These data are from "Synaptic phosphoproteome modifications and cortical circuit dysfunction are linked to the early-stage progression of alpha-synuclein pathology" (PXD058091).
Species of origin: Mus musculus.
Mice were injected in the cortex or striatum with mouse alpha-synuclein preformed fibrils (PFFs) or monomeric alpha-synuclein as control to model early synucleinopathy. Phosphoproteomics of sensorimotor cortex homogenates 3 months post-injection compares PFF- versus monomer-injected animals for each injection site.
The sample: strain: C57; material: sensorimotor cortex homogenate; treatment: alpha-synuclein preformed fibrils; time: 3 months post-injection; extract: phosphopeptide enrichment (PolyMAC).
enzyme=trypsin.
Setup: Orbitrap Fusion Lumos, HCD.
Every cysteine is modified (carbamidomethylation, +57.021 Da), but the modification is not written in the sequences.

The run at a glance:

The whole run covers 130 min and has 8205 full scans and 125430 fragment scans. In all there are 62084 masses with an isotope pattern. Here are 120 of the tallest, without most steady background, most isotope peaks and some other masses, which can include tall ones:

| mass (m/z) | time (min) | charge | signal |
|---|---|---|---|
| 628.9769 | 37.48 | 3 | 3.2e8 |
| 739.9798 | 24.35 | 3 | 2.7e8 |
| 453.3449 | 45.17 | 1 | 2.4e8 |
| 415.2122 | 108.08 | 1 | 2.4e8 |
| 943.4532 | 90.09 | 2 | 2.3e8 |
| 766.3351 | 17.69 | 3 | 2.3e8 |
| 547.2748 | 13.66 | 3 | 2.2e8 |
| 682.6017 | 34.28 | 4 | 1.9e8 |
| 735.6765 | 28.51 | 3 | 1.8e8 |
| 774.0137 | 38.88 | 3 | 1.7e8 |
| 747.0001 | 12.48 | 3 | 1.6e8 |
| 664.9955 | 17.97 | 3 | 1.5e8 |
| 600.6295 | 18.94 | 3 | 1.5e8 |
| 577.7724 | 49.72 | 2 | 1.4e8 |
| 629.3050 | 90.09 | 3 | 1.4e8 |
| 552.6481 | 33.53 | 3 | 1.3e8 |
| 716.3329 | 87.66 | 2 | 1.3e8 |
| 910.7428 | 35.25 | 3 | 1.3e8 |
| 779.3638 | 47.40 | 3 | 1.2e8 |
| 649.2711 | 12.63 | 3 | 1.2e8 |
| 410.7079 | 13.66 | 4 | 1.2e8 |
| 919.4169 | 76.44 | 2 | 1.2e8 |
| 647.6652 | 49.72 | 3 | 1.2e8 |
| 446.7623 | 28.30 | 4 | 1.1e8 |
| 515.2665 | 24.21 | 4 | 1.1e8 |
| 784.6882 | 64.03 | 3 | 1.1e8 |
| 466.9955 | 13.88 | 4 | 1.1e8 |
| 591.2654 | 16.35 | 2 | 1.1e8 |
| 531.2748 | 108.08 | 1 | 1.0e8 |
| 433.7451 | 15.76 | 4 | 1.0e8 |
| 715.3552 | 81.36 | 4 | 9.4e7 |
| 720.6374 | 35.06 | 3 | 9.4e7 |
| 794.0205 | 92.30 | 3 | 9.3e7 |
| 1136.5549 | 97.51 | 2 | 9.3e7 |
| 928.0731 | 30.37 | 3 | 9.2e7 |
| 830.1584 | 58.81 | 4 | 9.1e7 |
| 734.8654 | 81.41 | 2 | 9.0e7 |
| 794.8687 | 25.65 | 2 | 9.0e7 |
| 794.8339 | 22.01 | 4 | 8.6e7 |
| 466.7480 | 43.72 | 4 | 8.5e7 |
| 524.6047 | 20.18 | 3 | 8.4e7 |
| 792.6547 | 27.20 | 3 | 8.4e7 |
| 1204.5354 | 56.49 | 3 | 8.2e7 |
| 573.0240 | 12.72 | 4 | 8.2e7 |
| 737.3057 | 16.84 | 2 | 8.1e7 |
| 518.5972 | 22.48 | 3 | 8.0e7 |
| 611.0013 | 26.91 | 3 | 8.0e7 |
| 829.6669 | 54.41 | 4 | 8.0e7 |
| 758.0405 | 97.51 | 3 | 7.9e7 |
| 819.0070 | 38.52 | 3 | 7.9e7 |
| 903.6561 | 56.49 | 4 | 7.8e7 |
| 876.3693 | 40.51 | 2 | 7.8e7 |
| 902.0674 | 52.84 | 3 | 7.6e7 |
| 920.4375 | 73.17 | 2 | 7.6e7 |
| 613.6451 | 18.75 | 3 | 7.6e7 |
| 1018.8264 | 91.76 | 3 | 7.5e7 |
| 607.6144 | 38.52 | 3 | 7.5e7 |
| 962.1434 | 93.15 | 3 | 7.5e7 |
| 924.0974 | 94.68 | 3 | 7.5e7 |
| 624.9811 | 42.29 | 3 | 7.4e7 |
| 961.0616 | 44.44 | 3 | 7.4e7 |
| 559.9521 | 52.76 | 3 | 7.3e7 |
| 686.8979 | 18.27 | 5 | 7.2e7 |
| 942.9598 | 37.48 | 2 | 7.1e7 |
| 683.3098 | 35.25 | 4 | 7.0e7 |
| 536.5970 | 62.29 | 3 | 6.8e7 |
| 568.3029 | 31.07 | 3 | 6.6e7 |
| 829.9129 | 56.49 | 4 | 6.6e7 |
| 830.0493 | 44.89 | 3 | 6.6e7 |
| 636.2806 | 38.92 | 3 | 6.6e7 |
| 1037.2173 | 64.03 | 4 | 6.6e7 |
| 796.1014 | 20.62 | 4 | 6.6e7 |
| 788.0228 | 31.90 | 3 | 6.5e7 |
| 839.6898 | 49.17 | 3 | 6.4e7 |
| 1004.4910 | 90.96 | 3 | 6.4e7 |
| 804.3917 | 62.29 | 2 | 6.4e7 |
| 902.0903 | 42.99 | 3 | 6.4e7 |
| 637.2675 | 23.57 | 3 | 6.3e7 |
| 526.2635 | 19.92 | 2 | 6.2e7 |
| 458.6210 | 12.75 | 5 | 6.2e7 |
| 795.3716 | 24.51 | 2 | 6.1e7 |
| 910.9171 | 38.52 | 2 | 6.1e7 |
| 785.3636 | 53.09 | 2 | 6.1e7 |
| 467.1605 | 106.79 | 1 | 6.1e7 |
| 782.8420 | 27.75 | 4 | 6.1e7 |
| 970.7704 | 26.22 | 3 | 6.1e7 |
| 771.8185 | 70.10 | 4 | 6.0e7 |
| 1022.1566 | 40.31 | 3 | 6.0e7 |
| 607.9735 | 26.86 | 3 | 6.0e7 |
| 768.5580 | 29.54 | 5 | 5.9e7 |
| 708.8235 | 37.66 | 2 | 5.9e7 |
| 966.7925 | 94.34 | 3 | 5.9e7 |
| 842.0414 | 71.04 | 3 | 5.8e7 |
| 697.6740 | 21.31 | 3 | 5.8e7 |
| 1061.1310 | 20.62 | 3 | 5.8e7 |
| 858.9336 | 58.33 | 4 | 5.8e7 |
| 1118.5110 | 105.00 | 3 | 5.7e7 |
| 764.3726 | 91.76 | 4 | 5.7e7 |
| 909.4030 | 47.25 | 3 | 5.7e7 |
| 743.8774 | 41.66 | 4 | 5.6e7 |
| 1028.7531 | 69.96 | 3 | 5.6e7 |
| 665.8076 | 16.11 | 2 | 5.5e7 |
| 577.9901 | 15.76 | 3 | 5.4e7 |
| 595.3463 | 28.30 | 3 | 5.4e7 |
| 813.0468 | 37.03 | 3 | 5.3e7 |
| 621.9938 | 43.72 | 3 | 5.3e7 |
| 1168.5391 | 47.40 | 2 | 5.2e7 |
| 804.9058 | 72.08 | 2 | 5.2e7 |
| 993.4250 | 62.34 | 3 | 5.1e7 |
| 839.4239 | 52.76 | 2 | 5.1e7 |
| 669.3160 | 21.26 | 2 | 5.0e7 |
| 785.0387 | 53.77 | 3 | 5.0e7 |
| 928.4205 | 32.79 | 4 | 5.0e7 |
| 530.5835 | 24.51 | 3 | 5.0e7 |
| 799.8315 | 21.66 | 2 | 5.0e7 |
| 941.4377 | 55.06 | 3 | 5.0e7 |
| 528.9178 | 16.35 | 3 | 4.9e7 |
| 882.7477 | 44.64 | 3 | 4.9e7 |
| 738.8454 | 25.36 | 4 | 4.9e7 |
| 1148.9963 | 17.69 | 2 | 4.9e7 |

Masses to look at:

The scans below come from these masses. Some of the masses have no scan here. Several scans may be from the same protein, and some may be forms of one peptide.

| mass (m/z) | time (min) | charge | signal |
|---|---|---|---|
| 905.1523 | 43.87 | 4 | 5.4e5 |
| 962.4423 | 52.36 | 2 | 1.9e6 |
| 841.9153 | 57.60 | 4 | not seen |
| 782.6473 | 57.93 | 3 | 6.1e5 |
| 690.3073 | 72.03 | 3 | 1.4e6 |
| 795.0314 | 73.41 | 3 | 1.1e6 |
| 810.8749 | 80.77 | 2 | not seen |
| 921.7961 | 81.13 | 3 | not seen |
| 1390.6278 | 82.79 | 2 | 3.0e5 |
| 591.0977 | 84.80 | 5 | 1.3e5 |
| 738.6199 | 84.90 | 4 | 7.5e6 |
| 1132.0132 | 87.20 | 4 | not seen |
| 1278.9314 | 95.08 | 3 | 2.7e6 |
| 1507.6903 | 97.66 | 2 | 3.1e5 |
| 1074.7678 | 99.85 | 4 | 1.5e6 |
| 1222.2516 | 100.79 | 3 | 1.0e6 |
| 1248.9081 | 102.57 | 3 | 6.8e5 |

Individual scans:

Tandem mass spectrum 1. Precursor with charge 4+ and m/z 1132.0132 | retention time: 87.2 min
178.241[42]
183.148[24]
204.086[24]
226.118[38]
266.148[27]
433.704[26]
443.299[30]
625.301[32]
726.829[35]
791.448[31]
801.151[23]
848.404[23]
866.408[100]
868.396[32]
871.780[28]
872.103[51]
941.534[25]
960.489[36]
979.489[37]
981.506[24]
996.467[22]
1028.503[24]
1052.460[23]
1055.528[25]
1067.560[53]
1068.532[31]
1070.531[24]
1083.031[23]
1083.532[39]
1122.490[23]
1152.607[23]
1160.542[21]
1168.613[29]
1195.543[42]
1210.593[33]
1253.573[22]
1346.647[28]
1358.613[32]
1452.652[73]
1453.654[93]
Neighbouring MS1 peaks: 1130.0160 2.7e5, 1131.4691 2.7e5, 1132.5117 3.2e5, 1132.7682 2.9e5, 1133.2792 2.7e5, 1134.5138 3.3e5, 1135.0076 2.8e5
Labelled peaks: 866.41 y7+ | 433.70 y7++ | 979.49 y8+ +L | 1452.65 y12+ | 726.83 y12++ | 848.40 y7-H2O+ | 1453.65 y12+ 13C
Call: DDS(ph)PKEYTDLEVSNKSEIANVQSGANSLPCSELPCDLSFK picked at isotope +1 (unlikely); or DDSPKEY(ph)TDLEVSNKSEIANVQSGANSLPCSELPCDLSFK picked at isotope +1 (unlikely); or DDSPKEYT(ph)DLEVSNKSEIANVQSGANSLPCSELPCDLSFK picked at isotope +1 (unlikely)
The peaks do not settle the modification site.

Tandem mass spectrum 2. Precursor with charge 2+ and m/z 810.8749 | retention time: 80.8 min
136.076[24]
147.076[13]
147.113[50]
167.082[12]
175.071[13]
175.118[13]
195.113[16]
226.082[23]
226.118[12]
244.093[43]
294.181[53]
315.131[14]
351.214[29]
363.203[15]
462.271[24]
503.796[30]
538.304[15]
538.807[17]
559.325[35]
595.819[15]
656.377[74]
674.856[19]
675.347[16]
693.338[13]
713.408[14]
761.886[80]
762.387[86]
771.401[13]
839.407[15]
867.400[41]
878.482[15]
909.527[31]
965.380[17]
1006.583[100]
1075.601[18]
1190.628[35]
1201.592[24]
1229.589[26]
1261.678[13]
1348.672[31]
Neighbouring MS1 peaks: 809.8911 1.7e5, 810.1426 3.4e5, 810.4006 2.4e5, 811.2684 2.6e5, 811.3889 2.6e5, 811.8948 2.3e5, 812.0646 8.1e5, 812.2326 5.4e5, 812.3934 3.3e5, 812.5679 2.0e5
Labelled peaks: 147.11 y1+ +K | 294.18 y2+ +F | 462.27 y4+ +PA | 559.33 y5+ +P | 656.38 y6+ +P | 909.53 y8+ +PR | 1006.58 y9+ +P | 503.80 y9++ | 175.07 b2+ +SS | 965.38 b9+ | 1075.60 y10-H3PO4+ | 538.30 y10-H3PO4++ | 1190.63 y11-H3PO4+ | 595.82 y11-H3PO4++ | 1261.68 y12-H3PO4+ | 674.86 y13-H3PO4++ | 244.09 b3-H2O+ | 315.13 b4-H2O+ | 867.40 b9-H3PO4+ | 1229.59 b13-H3PO4+ | 147.08 a2+ | 761.89 precursor-H3PO4++ | 195.11 internal-PP | 351.21 internal-PPR | 363.20 internal-PPPA | 538.81 y10-H3PO4++ 13C | 762.39 precursor-H3PO4++ 13C
Call: SSSADS(ph)PPRPPPAFK (confident)

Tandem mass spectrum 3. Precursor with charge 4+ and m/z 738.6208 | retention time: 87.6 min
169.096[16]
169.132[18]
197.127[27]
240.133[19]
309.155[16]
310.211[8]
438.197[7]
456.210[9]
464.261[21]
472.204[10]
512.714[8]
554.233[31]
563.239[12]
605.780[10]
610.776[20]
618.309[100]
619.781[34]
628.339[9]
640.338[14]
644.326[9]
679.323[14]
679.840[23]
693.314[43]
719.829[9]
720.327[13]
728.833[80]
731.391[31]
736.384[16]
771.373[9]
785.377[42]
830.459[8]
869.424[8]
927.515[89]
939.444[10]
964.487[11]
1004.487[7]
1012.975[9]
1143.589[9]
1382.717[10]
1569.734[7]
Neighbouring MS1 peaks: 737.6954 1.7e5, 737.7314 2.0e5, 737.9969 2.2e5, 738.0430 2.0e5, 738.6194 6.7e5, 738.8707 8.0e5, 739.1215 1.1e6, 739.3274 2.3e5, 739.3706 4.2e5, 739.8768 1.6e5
Labelled peaks: 618.31 y6+ | 731.39 y7+ +I | 830.46 y8+ +V | 927.52 y9+ +P | 464.26 y9++ | 1143.59 y11+ +SE | 1382.72 y14+ +PAA | 512.71 b9++ | 563.24 b10++ +T | 619.78 b11++ +L | 693.31 b12++ +F | 728.83 b13++ +A | 1569.73 b14+ +L | 785.38 b14++ | 869.42 b16++ +PA | 1012.98 b19++ +ASE | 554.23 b10-H2O++ | 610.78 b11-H2O++ | 644.33 b12-H3PO4++ | 679.84 b13-H3PO4++ | 719.83 b13-H2O++ | 736.38 b14-H3PO4++ | 939.44 b18-H2O++ | 169.10 internal-PA | 169.13 internal-PV-CO | 197.13 internal-PV | 240.13 internal-PAA | 310.21 internal-PVI | 456.21 internal-PAASE | 472.20 internal-PSSAE | 720.33 b13-H2O++ 13C
Call: RRGSGS(ph)VDETLFALPAASEPVIPSSAEK (possible); or RRGS(ph)GSVDETLFALPAASEPVIPSSAEK (possible)
The peaks do not settle the modification site.

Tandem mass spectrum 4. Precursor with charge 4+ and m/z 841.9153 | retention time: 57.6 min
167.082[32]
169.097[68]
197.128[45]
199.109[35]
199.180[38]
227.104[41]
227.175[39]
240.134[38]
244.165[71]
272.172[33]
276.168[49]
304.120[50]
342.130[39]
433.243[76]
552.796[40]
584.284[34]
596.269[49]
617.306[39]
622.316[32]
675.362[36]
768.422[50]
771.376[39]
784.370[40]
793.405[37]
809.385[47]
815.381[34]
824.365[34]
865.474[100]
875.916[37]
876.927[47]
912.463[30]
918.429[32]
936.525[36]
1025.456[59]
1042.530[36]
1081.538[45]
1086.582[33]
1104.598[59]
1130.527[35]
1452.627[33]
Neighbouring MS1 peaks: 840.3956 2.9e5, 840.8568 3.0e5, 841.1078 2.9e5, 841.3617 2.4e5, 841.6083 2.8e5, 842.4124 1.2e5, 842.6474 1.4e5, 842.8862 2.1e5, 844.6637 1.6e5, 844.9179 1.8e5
Labelled peaks: 244.17 y2+ +PK | 768.42 y8+ | 865.47 y9+ +P | 433.24 y9++ | 936.53 y10+ +A | 1104.60 y12+ +PA | 552.80 y12++ | 876.93 y18++ | 1086.58 y12-H2O+ | 875.92 b18-H3PO4++ | 240.13 internal-APA | 342.13 internal-PED
Call: LPEDDEPPARPPAPAGAS(ph)PLAEPAAPPSTPAAPK picked at isotope +2 (possible)

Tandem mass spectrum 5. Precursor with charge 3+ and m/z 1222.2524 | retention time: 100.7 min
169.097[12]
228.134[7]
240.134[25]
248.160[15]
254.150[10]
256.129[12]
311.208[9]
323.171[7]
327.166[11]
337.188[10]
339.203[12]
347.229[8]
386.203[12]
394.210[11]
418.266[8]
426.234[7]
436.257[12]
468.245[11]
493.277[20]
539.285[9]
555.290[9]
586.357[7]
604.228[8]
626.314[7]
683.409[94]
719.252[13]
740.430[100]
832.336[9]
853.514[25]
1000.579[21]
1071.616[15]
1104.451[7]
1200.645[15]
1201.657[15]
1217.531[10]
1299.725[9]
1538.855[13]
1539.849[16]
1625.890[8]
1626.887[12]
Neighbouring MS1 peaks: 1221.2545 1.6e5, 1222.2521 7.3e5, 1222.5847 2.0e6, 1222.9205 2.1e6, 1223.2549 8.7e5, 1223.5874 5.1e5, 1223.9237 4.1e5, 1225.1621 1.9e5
Labelled peaks: 248.16 y2+ +TK | 347.23 y3+ +V | 418.27 y4+ +A | 586.36 y6+ +PA | 683.41 y7+ +P | 740.43 y8+ +G | 853.51 y9+ +L | 1000.58 y10+ +F | 1071.62 y11+ +A | 1299.73 y13+ +VE | 1538.86 y16+ +PAA | 1625.89 y17+ +S | 386.20 b4+ | 1104.45 b10+ | 1217.53 b11+ +L | 254.15 b3-H2O+ | 169.10 internal-PA | 228.13 internal-LN | 240.13 internal-PAA | 256.13 internal-SPA | 323.17 internal-GPPA | 327.17 internal-SPAA | 337.19 internal-PPAA | 339.20 internal-PAAV | 436.26 internal-PPAAV | 468.25 internal-PAAVE | 539.29 internal-PAAVEA | 604.23 internal-PFDED | 719.25 internal-PFDEDD | 1539.85 y16+ 13C | 1626.89 y17+ 13C
Call: ASLNPFDEDDLSS(ph)PTEGAISPAAVEAFLGPPAAVTK (likely); or ASLNPFDEDDLS(ph)SPTEGAISPAAVEAFLGPPAAVTK (unlikely); or ASLNPFDEDDLSSPT(ph)EGAISPAAVEAFLGPPAAVTK (unlikely)
The peaks do not settle the modification site.

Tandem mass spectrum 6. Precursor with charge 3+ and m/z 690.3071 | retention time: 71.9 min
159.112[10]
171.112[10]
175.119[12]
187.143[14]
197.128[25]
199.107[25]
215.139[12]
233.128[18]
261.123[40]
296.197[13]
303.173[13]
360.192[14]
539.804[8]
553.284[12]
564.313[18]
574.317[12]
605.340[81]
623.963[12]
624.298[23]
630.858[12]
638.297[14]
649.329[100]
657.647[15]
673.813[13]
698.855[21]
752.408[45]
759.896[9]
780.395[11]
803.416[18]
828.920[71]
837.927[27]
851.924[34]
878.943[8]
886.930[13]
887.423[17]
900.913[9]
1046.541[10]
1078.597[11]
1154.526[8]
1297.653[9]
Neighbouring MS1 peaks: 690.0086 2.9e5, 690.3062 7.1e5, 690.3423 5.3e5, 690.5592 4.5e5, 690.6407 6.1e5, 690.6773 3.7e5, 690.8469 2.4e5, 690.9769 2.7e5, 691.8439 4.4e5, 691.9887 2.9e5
Labelled peaks: 175.12 y1+ +R | 605.34 y5+ | 303.17 y5++ | 752.41 y6+ +F | 1078.60 y9+ +PTK | 539.80 y9++ | 199.11 b2+ +TP | 574.32 y10-H3PO4++ | 630.86 y11-H3PO4++ | 759.90 y13-H3PO4++ | 803.42 y14-H3PO4++ | 171.11 a2+ | 657.65 precursor-H3PO4+++
Call: TPS(ph)SEEIS(ph)PTKFPGLYR (probable); or TPSS(ph)EEIS(ph)PTKFPGLYR (unlikely); or T(ph)PSSEEIS(ph)PTKFPGLYR (unlikely)
The peaks do not settle the modification site.

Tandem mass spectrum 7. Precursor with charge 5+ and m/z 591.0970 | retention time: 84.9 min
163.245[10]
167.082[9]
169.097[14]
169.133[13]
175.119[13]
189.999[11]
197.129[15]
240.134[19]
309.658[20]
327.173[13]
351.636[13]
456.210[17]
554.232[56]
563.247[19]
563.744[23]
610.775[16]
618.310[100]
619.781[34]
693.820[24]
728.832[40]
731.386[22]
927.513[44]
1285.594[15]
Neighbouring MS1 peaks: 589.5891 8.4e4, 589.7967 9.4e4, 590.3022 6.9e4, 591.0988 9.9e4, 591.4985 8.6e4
Labelled peaks: 618.31 y6+ | 309.66 y6++ | 731.39 y7+ +I | 927.51 y9+ +PV | 619.78 b11++ | 728.83 b13++ +FA | 554.23 b10-H2O++ | 610.78 b11-H2O++ | 169.10 internal-PA | 169.13 internal-PV-CO | 197.13 internal-PV | 240.13 internal-PAA | 456.21 internal-PAASE
Call: RRGSGS(ph)VDETLFALPAASEPVIPSSAEK (unlikely); or RRGS(ph)GSVDETLFALPAASEPVIPSSAEK (unlikely); or RRGSGSVDET(ph)LFALPAASEPVIPSSAEK (unlikely)
The peaks do not settle the modification site.

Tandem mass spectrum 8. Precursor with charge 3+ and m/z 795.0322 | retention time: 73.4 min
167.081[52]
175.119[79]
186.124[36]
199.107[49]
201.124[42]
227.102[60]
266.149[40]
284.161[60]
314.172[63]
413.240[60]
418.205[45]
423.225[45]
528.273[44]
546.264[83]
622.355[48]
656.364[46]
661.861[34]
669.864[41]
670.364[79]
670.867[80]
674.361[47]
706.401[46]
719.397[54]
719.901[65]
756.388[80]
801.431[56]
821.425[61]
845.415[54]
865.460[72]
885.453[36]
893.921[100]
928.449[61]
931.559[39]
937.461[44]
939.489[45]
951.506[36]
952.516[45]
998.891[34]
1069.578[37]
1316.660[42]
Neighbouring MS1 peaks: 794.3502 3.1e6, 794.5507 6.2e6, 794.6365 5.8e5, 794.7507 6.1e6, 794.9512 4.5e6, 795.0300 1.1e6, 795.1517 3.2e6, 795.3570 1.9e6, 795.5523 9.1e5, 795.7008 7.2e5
Labelled peaks: 423.23 y3+ +FEK | 622.36 y5+ +AK | 951.51 y8+ +SEI | 201.12 b2+ +LS | 528.27 b5+ +TEP | 284.16 b3-H2O+
Call: LSTEPS(ph)PEFSNYSEIAKFEK (possible); or LSTEPSPEFS(ph)NYSEIAKFEK (unlikely); or LSTEPSPEFSNY(ph)SEIAKFEK (unlikely); or LST(ph)EPSPEFSNYSEIAKFEK (unlikely)
The peaks do not settle the modification site.

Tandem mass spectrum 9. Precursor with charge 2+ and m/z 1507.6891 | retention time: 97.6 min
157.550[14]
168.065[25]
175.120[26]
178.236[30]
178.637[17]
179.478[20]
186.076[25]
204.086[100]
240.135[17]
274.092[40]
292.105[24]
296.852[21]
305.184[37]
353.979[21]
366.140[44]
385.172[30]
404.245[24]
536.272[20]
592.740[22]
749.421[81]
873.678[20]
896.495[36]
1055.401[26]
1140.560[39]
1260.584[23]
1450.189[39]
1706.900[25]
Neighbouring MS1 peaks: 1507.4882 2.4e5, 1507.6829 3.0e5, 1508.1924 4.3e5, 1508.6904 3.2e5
Labelled peaks: 305.18 y3+ +SAK | 404.25 y4+ +V | 749.42 y7+ +PTF | 896.50 y8+ +F | 1140.56 y10+ +DE
Call: MKESETFSDSS(ph)PIEIIDEFPTFVSAK (unlikely); or MKESETFSDS(ph)SPIEIIDEFPTFVSAK (unlikely); or MKESETFS(ph)DSSPIEIIDEFPTFVSAK (unlikely); or MKES(ph)ETFSDSSPIEIIDEFPTFVSAK (unlikely)
The peaks do not settle the modification site.

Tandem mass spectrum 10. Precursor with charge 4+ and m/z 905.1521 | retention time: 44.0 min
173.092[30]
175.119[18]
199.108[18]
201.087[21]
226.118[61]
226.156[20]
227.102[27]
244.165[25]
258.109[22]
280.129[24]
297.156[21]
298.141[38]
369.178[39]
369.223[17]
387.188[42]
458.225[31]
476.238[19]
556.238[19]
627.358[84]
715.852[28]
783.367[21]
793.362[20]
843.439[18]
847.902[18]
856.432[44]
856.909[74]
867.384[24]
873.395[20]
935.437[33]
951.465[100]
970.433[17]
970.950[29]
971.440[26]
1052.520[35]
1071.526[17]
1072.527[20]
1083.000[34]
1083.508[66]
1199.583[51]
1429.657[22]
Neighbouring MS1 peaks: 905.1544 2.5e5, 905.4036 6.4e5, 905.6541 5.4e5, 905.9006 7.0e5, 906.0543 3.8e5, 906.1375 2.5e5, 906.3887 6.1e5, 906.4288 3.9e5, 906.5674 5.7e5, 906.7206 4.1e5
Labelled peaks: 175.12 y1+ +R | 627.36 y6+ | 1083.00 y21++ | 387.19 b4+ | 458.23 b5+ +A | 298.14 b3-H2O+ | 369.18 b4-H2O+ | 226.12 internal-AGP | 258.11 internal-AEG | 297.16 internal-PQA | 1083.51 y21++ 13C
Call: (ac)-ATTAASSAS(ph)EPEVEPQAGPEAEGEEDEAKPAGVQR (unlikely); or (ac)-ATTAASS(ph)ASEPEVEPQAGPEAEGEEDEAKPAGVQR (unlikely); or (ac)-ATTAAS(ph)SASEPEVEPQAGPEAEGEEDEAKPAGVQR (unlikely)
The peaks do not settle the modification site.

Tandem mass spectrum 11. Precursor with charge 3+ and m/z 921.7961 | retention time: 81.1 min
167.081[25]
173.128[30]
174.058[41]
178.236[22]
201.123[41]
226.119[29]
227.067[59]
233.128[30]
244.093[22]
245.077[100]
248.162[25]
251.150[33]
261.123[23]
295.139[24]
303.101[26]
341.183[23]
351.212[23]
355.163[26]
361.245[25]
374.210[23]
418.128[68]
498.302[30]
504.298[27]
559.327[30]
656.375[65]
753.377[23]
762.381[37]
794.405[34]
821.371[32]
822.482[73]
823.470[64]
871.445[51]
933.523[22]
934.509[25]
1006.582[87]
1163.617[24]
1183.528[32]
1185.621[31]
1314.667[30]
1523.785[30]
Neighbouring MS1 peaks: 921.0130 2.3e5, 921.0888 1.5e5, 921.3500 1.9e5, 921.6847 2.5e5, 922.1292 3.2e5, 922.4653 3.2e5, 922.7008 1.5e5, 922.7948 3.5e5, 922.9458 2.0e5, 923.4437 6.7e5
Labelled peaks: 248.16 y2+ +TK | 361.25 y3+ +I | 498.30 y4+ +H | 822.48 y7+ +PNL | 201.12 b2+ +LS | 933.52 y8-NH3+ | 341.18 b4-H3PO4+ | 794.41 b8-H3PO4+ | 173.13 a2+ | 355.16 internal-PQE | 374.21 internal-PYL
Call: LSAS(ph)PQEVGKPYLESFQPNLHITK (likely); or LSASPQEVGKPYLES(ph)FQPNLHITK (unlikely)
The peaks do not settle the modification site.

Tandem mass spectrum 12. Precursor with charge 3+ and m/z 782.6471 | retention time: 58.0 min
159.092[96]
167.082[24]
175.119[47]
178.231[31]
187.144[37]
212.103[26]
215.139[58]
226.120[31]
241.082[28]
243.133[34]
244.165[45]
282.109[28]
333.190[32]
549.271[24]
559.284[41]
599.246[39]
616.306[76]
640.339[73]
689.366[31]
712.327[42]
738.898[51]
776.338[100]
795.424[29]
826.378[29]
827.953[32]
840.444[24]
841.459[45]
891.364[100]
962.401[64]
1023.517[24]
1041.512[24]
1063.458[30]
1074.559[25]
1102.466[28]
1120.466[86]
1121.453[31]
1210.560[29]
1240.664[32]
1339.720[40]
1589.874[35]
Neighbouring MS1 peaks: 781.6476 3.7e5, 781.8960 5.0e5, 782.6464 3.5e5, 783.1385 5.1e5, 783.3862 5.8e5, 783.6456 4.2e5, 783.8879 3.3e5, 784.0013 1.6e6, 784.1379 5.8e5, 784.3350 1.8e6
Labelled peaks: 175.12 y1+ +R | 333.19 y3+ +AS | 559.28 y5+ +PE | 616.31 y6+ +G | 776.34 y7+ +C | 891.36 y8+ +D | 962.40 y9+ +A | 1063.46 y10+ +T | 1120.47 y11+ +G | 243.13 b2+ +LE | 1102.47 y11-H2O+ | 215.14 a2+ | 159.09 Imm-W
Call: LESEEDS(ph)IGWGTADCGPEASR (possible); or LES(ph)EEDSIGWGTADCGPEASR (possible)
The peaks do not settle the modification site.

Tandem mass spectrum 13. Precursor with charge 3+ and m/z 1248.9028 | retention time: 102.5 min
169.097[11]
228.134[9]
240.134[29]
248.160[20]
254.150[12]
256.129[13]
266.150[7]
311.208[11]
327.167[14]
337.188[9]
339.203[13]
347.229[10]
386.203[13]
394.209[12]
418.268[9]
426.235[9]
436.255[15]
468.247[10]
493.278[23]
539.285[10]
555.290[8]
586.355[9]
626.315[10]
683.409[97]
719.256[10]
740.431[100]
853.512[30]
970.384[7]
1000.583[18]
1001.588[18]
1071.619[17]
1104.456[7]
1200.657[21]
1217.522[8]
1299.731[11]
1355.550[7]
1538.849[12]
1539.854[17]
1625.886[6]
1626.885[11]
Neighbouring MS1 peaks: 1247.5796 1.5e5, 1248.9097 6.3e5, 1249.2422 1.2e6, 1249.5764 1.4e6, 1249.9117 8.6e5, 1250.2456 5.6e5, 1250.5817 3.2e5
Labelled peaks: 248.16 y2+ +TK | 347.23 y3+ +V | 418.27 y4+ +A | 586.36 y6+ +PA | 683.41 y7+ +P | 740.43 y8+ +G | 853.51 y9+ +L | 1000.58 y10+ +F | 1071.62 y11+ +A | 1200.66 y12+ +E | 1299.73 y13+ +V | 1538.85 y16+ +PAA | 1625.89 y17+ +S | 386.20 b4+ | 1104.46 b10+ | 1217.52 b11+ +L | 254.15 b3-H2O+ | 169.10 internal-PA | 228.13 internal-LN | 240.13 internal-PAA | 256.13 internal-SPA | 266.15 internal-PPA | 327.17 internal-SPAA | 337.19 internal-PPAA | 339.20 internal-PAAV | 436.26 internal-PPAAV | 468.25 internal-PAAVE | 539.29 internal-PAAVEA | 719.26 internal-PFDEDD | 1001.59 y10+ 13C | 1539.85 y16+ 13C | 1626.89 y17+ 13C
Call: ASLNPFDEDDLS(ph)S(ph)PTEGAISPAAVEAFLGPPAAVTK (possible); or ASLNPFDEDDLSS(ph)PT(ph)EGAISPAAVEAFLGPPAAVTK (unlikely); or ASLNPFDEDDLSS(ph)PTEGAIS(ph)PAAVEAFLGPPAAVTK (unlikely)
The peaks do not settle the modification site.

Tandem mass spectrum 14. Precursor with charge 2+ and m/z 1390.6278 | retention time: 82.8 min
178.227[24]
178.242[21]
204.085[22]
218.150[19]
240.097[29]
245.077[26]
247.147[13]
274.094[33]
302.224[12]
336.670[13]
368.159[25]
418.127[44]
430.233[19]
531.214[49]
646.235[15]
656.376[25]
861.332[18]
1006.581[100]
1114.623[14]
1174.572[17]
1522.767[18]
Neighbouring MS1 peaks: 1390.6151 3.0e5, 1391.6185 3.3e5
Labelled peaks: 656.38 y6+ | 1006.58 y9+ +PPR | 418.13 b3+ +(ac)-MED | 531.21 b4+ +I | 646.24 b5+ +D | 861.33 b7+ +QS | 1522.77 y15-H3PO4+ | 245.08 internal-ED
Call: (ac)-MEDIDQSSLVSSSADS(ph)PPRPPPAFK (likely)

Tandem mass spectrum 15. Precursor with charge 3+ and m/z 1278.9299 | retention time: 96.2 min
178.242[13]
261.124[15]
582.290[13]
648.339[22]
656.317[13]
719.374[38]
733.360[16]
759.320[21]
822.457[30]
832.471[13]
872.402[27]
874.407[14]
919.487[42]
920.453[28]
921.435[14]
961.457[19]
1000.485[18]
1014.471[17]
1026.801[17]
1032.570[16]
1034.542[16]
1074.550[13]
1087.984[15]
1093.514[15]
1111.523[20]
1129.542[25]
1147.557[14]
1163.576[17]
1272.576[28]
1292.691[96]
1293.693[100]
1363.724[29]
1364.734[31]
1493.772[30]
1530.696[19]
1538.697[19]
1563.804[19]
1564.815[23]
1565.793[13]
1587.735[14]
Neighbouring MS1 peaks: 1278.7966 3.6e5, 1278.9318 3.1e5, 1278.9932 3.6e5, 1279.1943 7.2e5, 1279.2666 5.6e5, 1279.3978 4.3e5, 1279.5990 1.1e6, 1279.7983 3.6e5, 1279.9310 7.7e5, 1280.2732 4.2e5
Labelled peaks: 648.34 y5+ | 719.37 y6+ +A | 832.47 y7+ +I | 919.49 y8+ +S | 1032.57 y9+ +I | 1292.69 y11+ +PY | 1363.72 y12+ +A | 1563.80 y14+ +AE | 1074.55 y20++ | 759.32 b7-H3PO4+ | 872.40 b8-H3PO4+ | 1000.49 b9-H3PO4+ | 1129.54 b10-H3PO4+ | 1293.69 y11+ 13C | 1364.73 y12+ 13C | 1564.82 y14+ 13C
Call: TSDS(ph)KEEIKEPESFNAAAQEAEAPYISIACDLIK (unlikely); or TS(ph)DSKEEIKEPESFNAAAQEAEAPYISIACDLIK (unlikely); or T(ph)SDSKEEIKEPESFNAAAQEAEAPYISIACDLIK (unlikely)
The peaks do not settle the modification site.

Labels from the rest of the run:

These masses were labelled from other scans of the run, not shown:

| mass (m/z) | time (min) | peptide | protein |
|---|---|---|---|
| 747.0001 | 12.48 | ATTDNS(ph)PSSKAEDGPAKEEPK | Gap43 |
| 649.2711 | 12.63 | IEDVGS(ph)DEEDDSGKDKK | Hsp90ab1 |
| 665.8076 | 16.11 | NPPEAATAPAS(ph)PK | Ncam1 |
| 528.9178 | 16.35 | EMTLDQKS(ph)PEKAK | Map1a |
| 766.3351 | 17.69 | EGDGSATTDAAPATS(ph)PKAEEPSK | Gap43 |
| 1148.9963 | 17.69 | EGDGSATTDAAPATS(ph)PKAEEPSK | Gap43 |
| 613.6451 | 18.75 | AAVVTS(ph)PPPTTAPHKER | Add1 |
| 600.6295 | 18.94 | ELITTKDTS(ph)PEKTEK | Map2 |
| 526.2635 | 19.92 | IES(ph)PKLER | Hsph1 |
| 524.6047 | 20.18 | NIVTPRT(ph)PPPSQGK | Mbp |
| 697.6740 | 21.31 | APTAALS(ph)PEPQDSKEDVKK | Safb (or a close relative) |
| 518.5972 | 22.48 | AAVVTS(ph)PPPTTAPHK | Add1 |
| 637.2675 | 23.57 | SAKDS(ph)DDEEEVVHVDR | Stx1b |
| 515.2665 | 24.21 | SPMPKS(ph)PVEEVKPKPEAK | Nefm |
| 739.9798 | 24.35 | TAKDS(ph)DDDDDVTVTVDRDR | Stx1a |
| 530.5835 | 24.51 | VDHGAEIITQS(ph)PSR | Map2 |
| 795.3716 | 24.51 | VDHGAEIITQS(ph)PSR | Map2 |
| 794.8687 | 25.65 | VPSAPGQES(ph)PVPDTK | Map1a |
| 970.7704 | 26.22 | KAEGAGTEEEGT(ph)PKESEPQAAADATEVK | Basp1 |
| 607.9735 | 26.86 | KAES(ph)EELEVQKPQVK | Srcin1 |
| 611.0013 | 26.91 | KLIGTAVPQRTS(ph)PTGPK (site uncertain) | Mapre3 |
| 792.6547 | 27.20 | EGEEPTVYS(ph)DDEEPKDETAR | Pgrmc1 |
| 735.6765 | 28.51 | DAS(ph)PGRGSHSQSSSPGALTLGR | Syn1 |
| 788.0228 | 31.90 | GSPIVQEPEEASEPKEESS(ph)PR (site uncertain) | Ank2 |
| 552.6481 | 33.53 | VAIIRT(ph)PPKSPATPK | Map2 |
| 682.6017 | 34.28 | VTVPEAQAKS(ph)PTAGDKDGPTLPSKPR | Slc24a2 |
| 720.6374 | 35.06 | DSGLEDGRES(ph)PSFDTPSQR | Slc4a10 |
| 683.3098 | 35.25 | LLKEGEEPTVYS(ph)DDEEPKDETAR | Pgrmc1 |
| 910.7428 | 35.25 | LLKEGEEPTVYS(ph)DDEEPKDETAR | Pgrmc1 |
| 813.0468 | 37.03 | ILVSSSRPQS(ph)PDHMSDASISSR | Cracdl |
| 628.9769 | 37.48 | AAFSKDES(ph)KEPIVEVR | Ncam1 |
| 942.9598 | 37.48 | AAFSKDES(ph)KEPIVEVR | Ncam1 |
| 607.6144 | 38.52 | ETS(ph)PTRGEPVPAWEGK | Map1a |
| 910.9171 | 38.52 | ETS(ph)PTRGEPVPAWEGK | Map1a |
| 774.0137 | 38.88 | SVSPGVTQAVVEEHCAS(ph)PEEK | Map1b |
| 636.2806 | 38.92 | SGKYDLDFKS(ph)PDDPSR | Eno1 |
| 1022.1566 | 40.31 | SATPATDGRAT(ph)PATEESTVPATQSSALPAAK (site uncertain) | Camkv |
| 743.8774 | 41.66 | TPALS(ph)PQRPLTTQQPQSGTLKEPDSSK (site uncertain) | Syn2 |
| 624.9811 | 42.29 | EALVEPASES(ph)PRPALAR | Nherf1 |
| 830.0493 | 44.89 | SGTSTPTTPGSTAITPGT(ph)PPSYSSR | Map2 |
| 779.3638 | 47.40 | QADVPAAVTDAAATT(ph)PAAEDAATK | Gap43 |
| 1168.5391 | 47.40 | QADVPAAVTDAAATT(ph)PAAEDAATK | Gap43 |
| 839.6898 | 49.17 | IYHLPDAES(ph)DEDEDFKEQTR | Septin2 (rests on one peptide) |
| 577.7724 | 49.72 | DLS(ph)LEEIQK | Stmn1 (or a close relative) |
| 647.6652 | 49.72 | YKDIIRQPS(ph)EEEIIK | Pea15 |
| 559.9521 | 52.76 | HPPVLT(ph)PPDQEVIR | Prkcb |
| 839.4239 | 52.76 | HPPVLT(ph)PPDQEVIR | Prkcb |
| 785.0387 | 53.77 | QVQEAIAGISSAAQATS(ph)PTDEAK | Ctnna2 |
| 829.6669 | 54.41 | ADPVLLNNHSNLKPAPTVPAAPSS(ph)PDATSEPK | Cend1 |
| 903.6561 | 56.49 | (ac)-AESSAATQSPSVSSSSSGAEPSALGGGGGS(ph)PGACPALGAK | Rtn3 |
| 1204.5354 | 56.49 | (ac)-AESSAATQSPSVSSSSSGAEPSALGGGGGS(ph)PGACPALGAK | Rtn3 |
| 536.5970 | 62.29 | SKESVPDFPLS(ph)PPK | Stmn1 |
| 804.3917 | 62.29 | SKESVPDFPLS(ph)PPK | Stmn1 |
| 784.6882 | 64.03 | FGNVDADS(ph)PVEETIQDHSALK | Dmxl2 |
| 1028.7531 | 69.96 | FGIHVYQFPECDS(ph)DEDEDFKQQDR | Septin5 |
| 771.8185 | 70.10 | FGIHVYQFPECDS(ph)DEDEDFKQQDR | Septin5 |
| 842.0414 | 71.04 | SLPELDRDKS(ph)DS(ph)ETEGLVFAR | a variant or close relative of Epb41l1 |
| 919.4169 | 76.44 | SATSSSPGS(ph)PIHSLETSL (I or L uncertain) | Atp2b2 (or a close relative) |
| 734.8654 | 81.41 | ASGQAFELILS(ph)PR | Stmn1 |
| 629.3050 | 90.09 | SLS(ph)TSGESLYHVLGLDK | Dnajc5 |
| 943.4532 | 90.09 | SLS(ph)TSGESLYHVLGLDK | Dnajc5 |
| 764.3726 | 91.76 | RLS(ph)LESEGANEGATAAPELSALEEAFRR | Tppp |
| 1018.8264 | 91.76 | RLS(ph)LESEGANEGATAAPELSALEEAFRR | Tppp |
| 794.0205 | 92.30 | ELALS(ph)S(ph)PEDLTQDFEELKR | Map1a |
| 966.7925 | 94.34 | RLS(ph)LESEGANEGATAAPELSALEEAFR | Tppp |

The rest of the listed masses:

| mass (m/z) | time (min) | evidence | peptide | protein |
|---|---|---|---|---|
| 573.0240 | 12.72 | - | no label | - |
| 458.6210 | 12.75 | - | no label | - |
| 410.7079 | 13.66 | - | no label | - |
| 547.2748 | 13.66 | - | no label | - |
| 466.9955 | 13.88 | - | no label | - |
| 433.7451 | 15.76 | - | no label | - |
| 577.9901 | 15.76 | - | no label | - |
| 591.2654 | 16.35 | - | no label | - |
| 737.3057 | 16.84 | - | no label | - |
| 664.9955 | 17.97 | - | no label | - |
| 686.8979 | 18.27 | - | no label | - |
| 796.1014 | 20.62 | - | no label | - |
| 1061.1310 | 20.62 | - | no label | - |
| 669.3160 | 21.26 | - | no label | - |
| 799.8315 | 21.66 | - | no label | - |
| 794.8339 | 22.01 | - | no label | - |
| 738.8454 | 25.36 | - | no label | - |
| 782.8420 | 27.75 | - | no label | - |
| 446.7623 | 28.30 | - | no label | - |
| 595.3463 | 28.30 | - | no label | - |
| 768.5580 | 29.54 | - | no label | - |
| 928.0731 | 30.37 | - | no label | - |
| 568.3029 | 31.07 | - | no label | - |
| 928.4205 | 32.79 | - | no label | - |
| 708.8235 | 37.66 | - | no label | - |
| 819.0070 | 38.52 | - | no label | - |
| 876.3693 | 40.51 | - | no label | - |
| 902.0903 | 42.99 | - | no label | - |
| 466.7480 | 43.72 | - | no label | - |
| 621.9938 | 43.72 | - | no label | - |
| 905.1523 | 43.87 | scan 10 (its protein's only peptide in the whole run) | (ac)-ATTAASSAS(ph)EPEVEPQAGPEAEGEEDEAKPAGVQR (only a guess) | Sart3, if the peptide is right (rests on one peptide) |
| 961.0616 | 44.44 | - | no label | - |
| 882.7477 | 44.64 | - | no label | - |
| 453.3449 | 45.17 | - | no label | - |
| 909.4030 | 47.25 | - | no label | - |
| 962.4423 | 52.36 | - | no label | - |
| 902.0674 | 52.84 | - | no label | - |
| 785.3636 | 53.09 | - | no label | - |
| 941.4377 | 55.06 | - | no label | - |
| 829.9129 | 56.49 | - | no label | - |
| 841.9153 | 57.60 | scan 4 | LPEDDEPPARPPAPAGAS(ph)PLAEPAAPPSTPAAPK picked at isotope +2 (uncertain) | Rtn4, if the peptide is right |
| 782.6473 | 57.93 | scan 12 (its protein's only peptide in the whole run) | LESEEDS(ph)IGWGTADCGPEASR (site uncertain) | Map3k4 (rests on one peptide) |
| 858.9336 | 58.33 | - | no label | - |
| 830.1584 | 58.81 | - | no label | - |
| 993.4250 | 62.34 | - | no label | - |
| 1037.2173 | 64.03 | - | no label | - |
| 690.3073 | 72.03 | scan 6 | TPS(ph)SEEIS(ph)PTKFPGLYR (site uncertain) | Ralbp1 |
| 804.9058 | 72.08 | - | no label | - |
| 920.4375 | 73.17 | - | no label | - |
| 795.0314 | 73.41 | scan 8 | LSTEPS(ph)PEFSNYSEIAKFEK (site uncertain) | Rtn4 |
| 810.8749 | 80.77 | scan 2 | SSSADS(ph)PPRPPPAFK | Rtn4 |
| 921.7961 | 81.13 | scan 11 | LSAS(ph)PQEVGKPYLESFQPNLHITK (site uncertain) | Rtn4 |
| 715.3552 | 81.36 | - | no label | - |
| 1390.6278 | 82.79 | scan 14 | (ac)-MEDIDQSSLVSSSADS(ph)PPRPPPAFK (uncertain) | Rtn4, if the peptide is right |
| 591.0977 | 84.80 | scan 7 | RRGSGS(ph)VDETLFALPAASEPVIPSSAEK (only a guess) | Rtn4, if the peptide is right |
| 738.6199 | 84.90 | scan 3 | RRGSGS(ph)VDETLFALPAASEPVIPSSAEK (site uncertain) | Rtn4 |
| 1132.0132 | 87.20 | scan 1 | DDS(ph)PKEYTDLEVSNKSEIANVQSGANSLPCSELPCDLSFK picked at isotope +1 (only a guess) | Rtn4, if the peptide is right |
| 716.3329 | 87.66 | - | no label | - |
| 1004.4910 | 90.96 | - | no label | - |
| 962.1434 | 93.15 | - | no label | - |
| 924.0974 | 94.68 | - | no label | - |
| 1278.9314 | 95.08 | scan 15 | TSDS(ph)KEEIKEPESFNAAAQEAEAPYISIACDLIK (site uncertain) | Rtn4 |
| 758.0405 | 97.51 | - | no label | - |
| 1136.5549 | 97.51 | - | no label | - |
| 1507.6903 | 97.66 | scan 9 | MKESETFSDSS(ph)PIEIIDEFPTFVSAK (only a guess) | Rtn4, if the peptide is right |
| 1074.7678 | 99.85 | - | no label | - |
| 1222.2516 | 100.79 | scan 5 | ASLNPFDEDDLSS(ph)PTEGAISPAAVEAFLGPPAAVTK (site uncertain) | Rbsn |
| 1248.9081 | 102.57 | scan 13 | ASLNPFDEDDLS(ph)S(ph)PTEGAISPAAVEAFLGPPAAVTK (only a guess) | Rbsn, if the peptide is right |
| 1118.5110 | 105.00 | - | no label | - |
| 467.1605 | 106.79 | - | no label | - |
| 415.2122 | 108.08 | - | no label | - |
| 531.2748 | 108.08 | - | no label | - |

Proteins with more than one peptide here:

- Scans 2, 3, 8, 11 and 15: 5 peptides of Reticulon-4 (Rtn4, Q99P72). These scans cover residues 11-25, 162-189, 648-681, 685-704 and 765-788 of its 1162 residues. Scans 1, 4, 7, 9 and 14 may belong here too.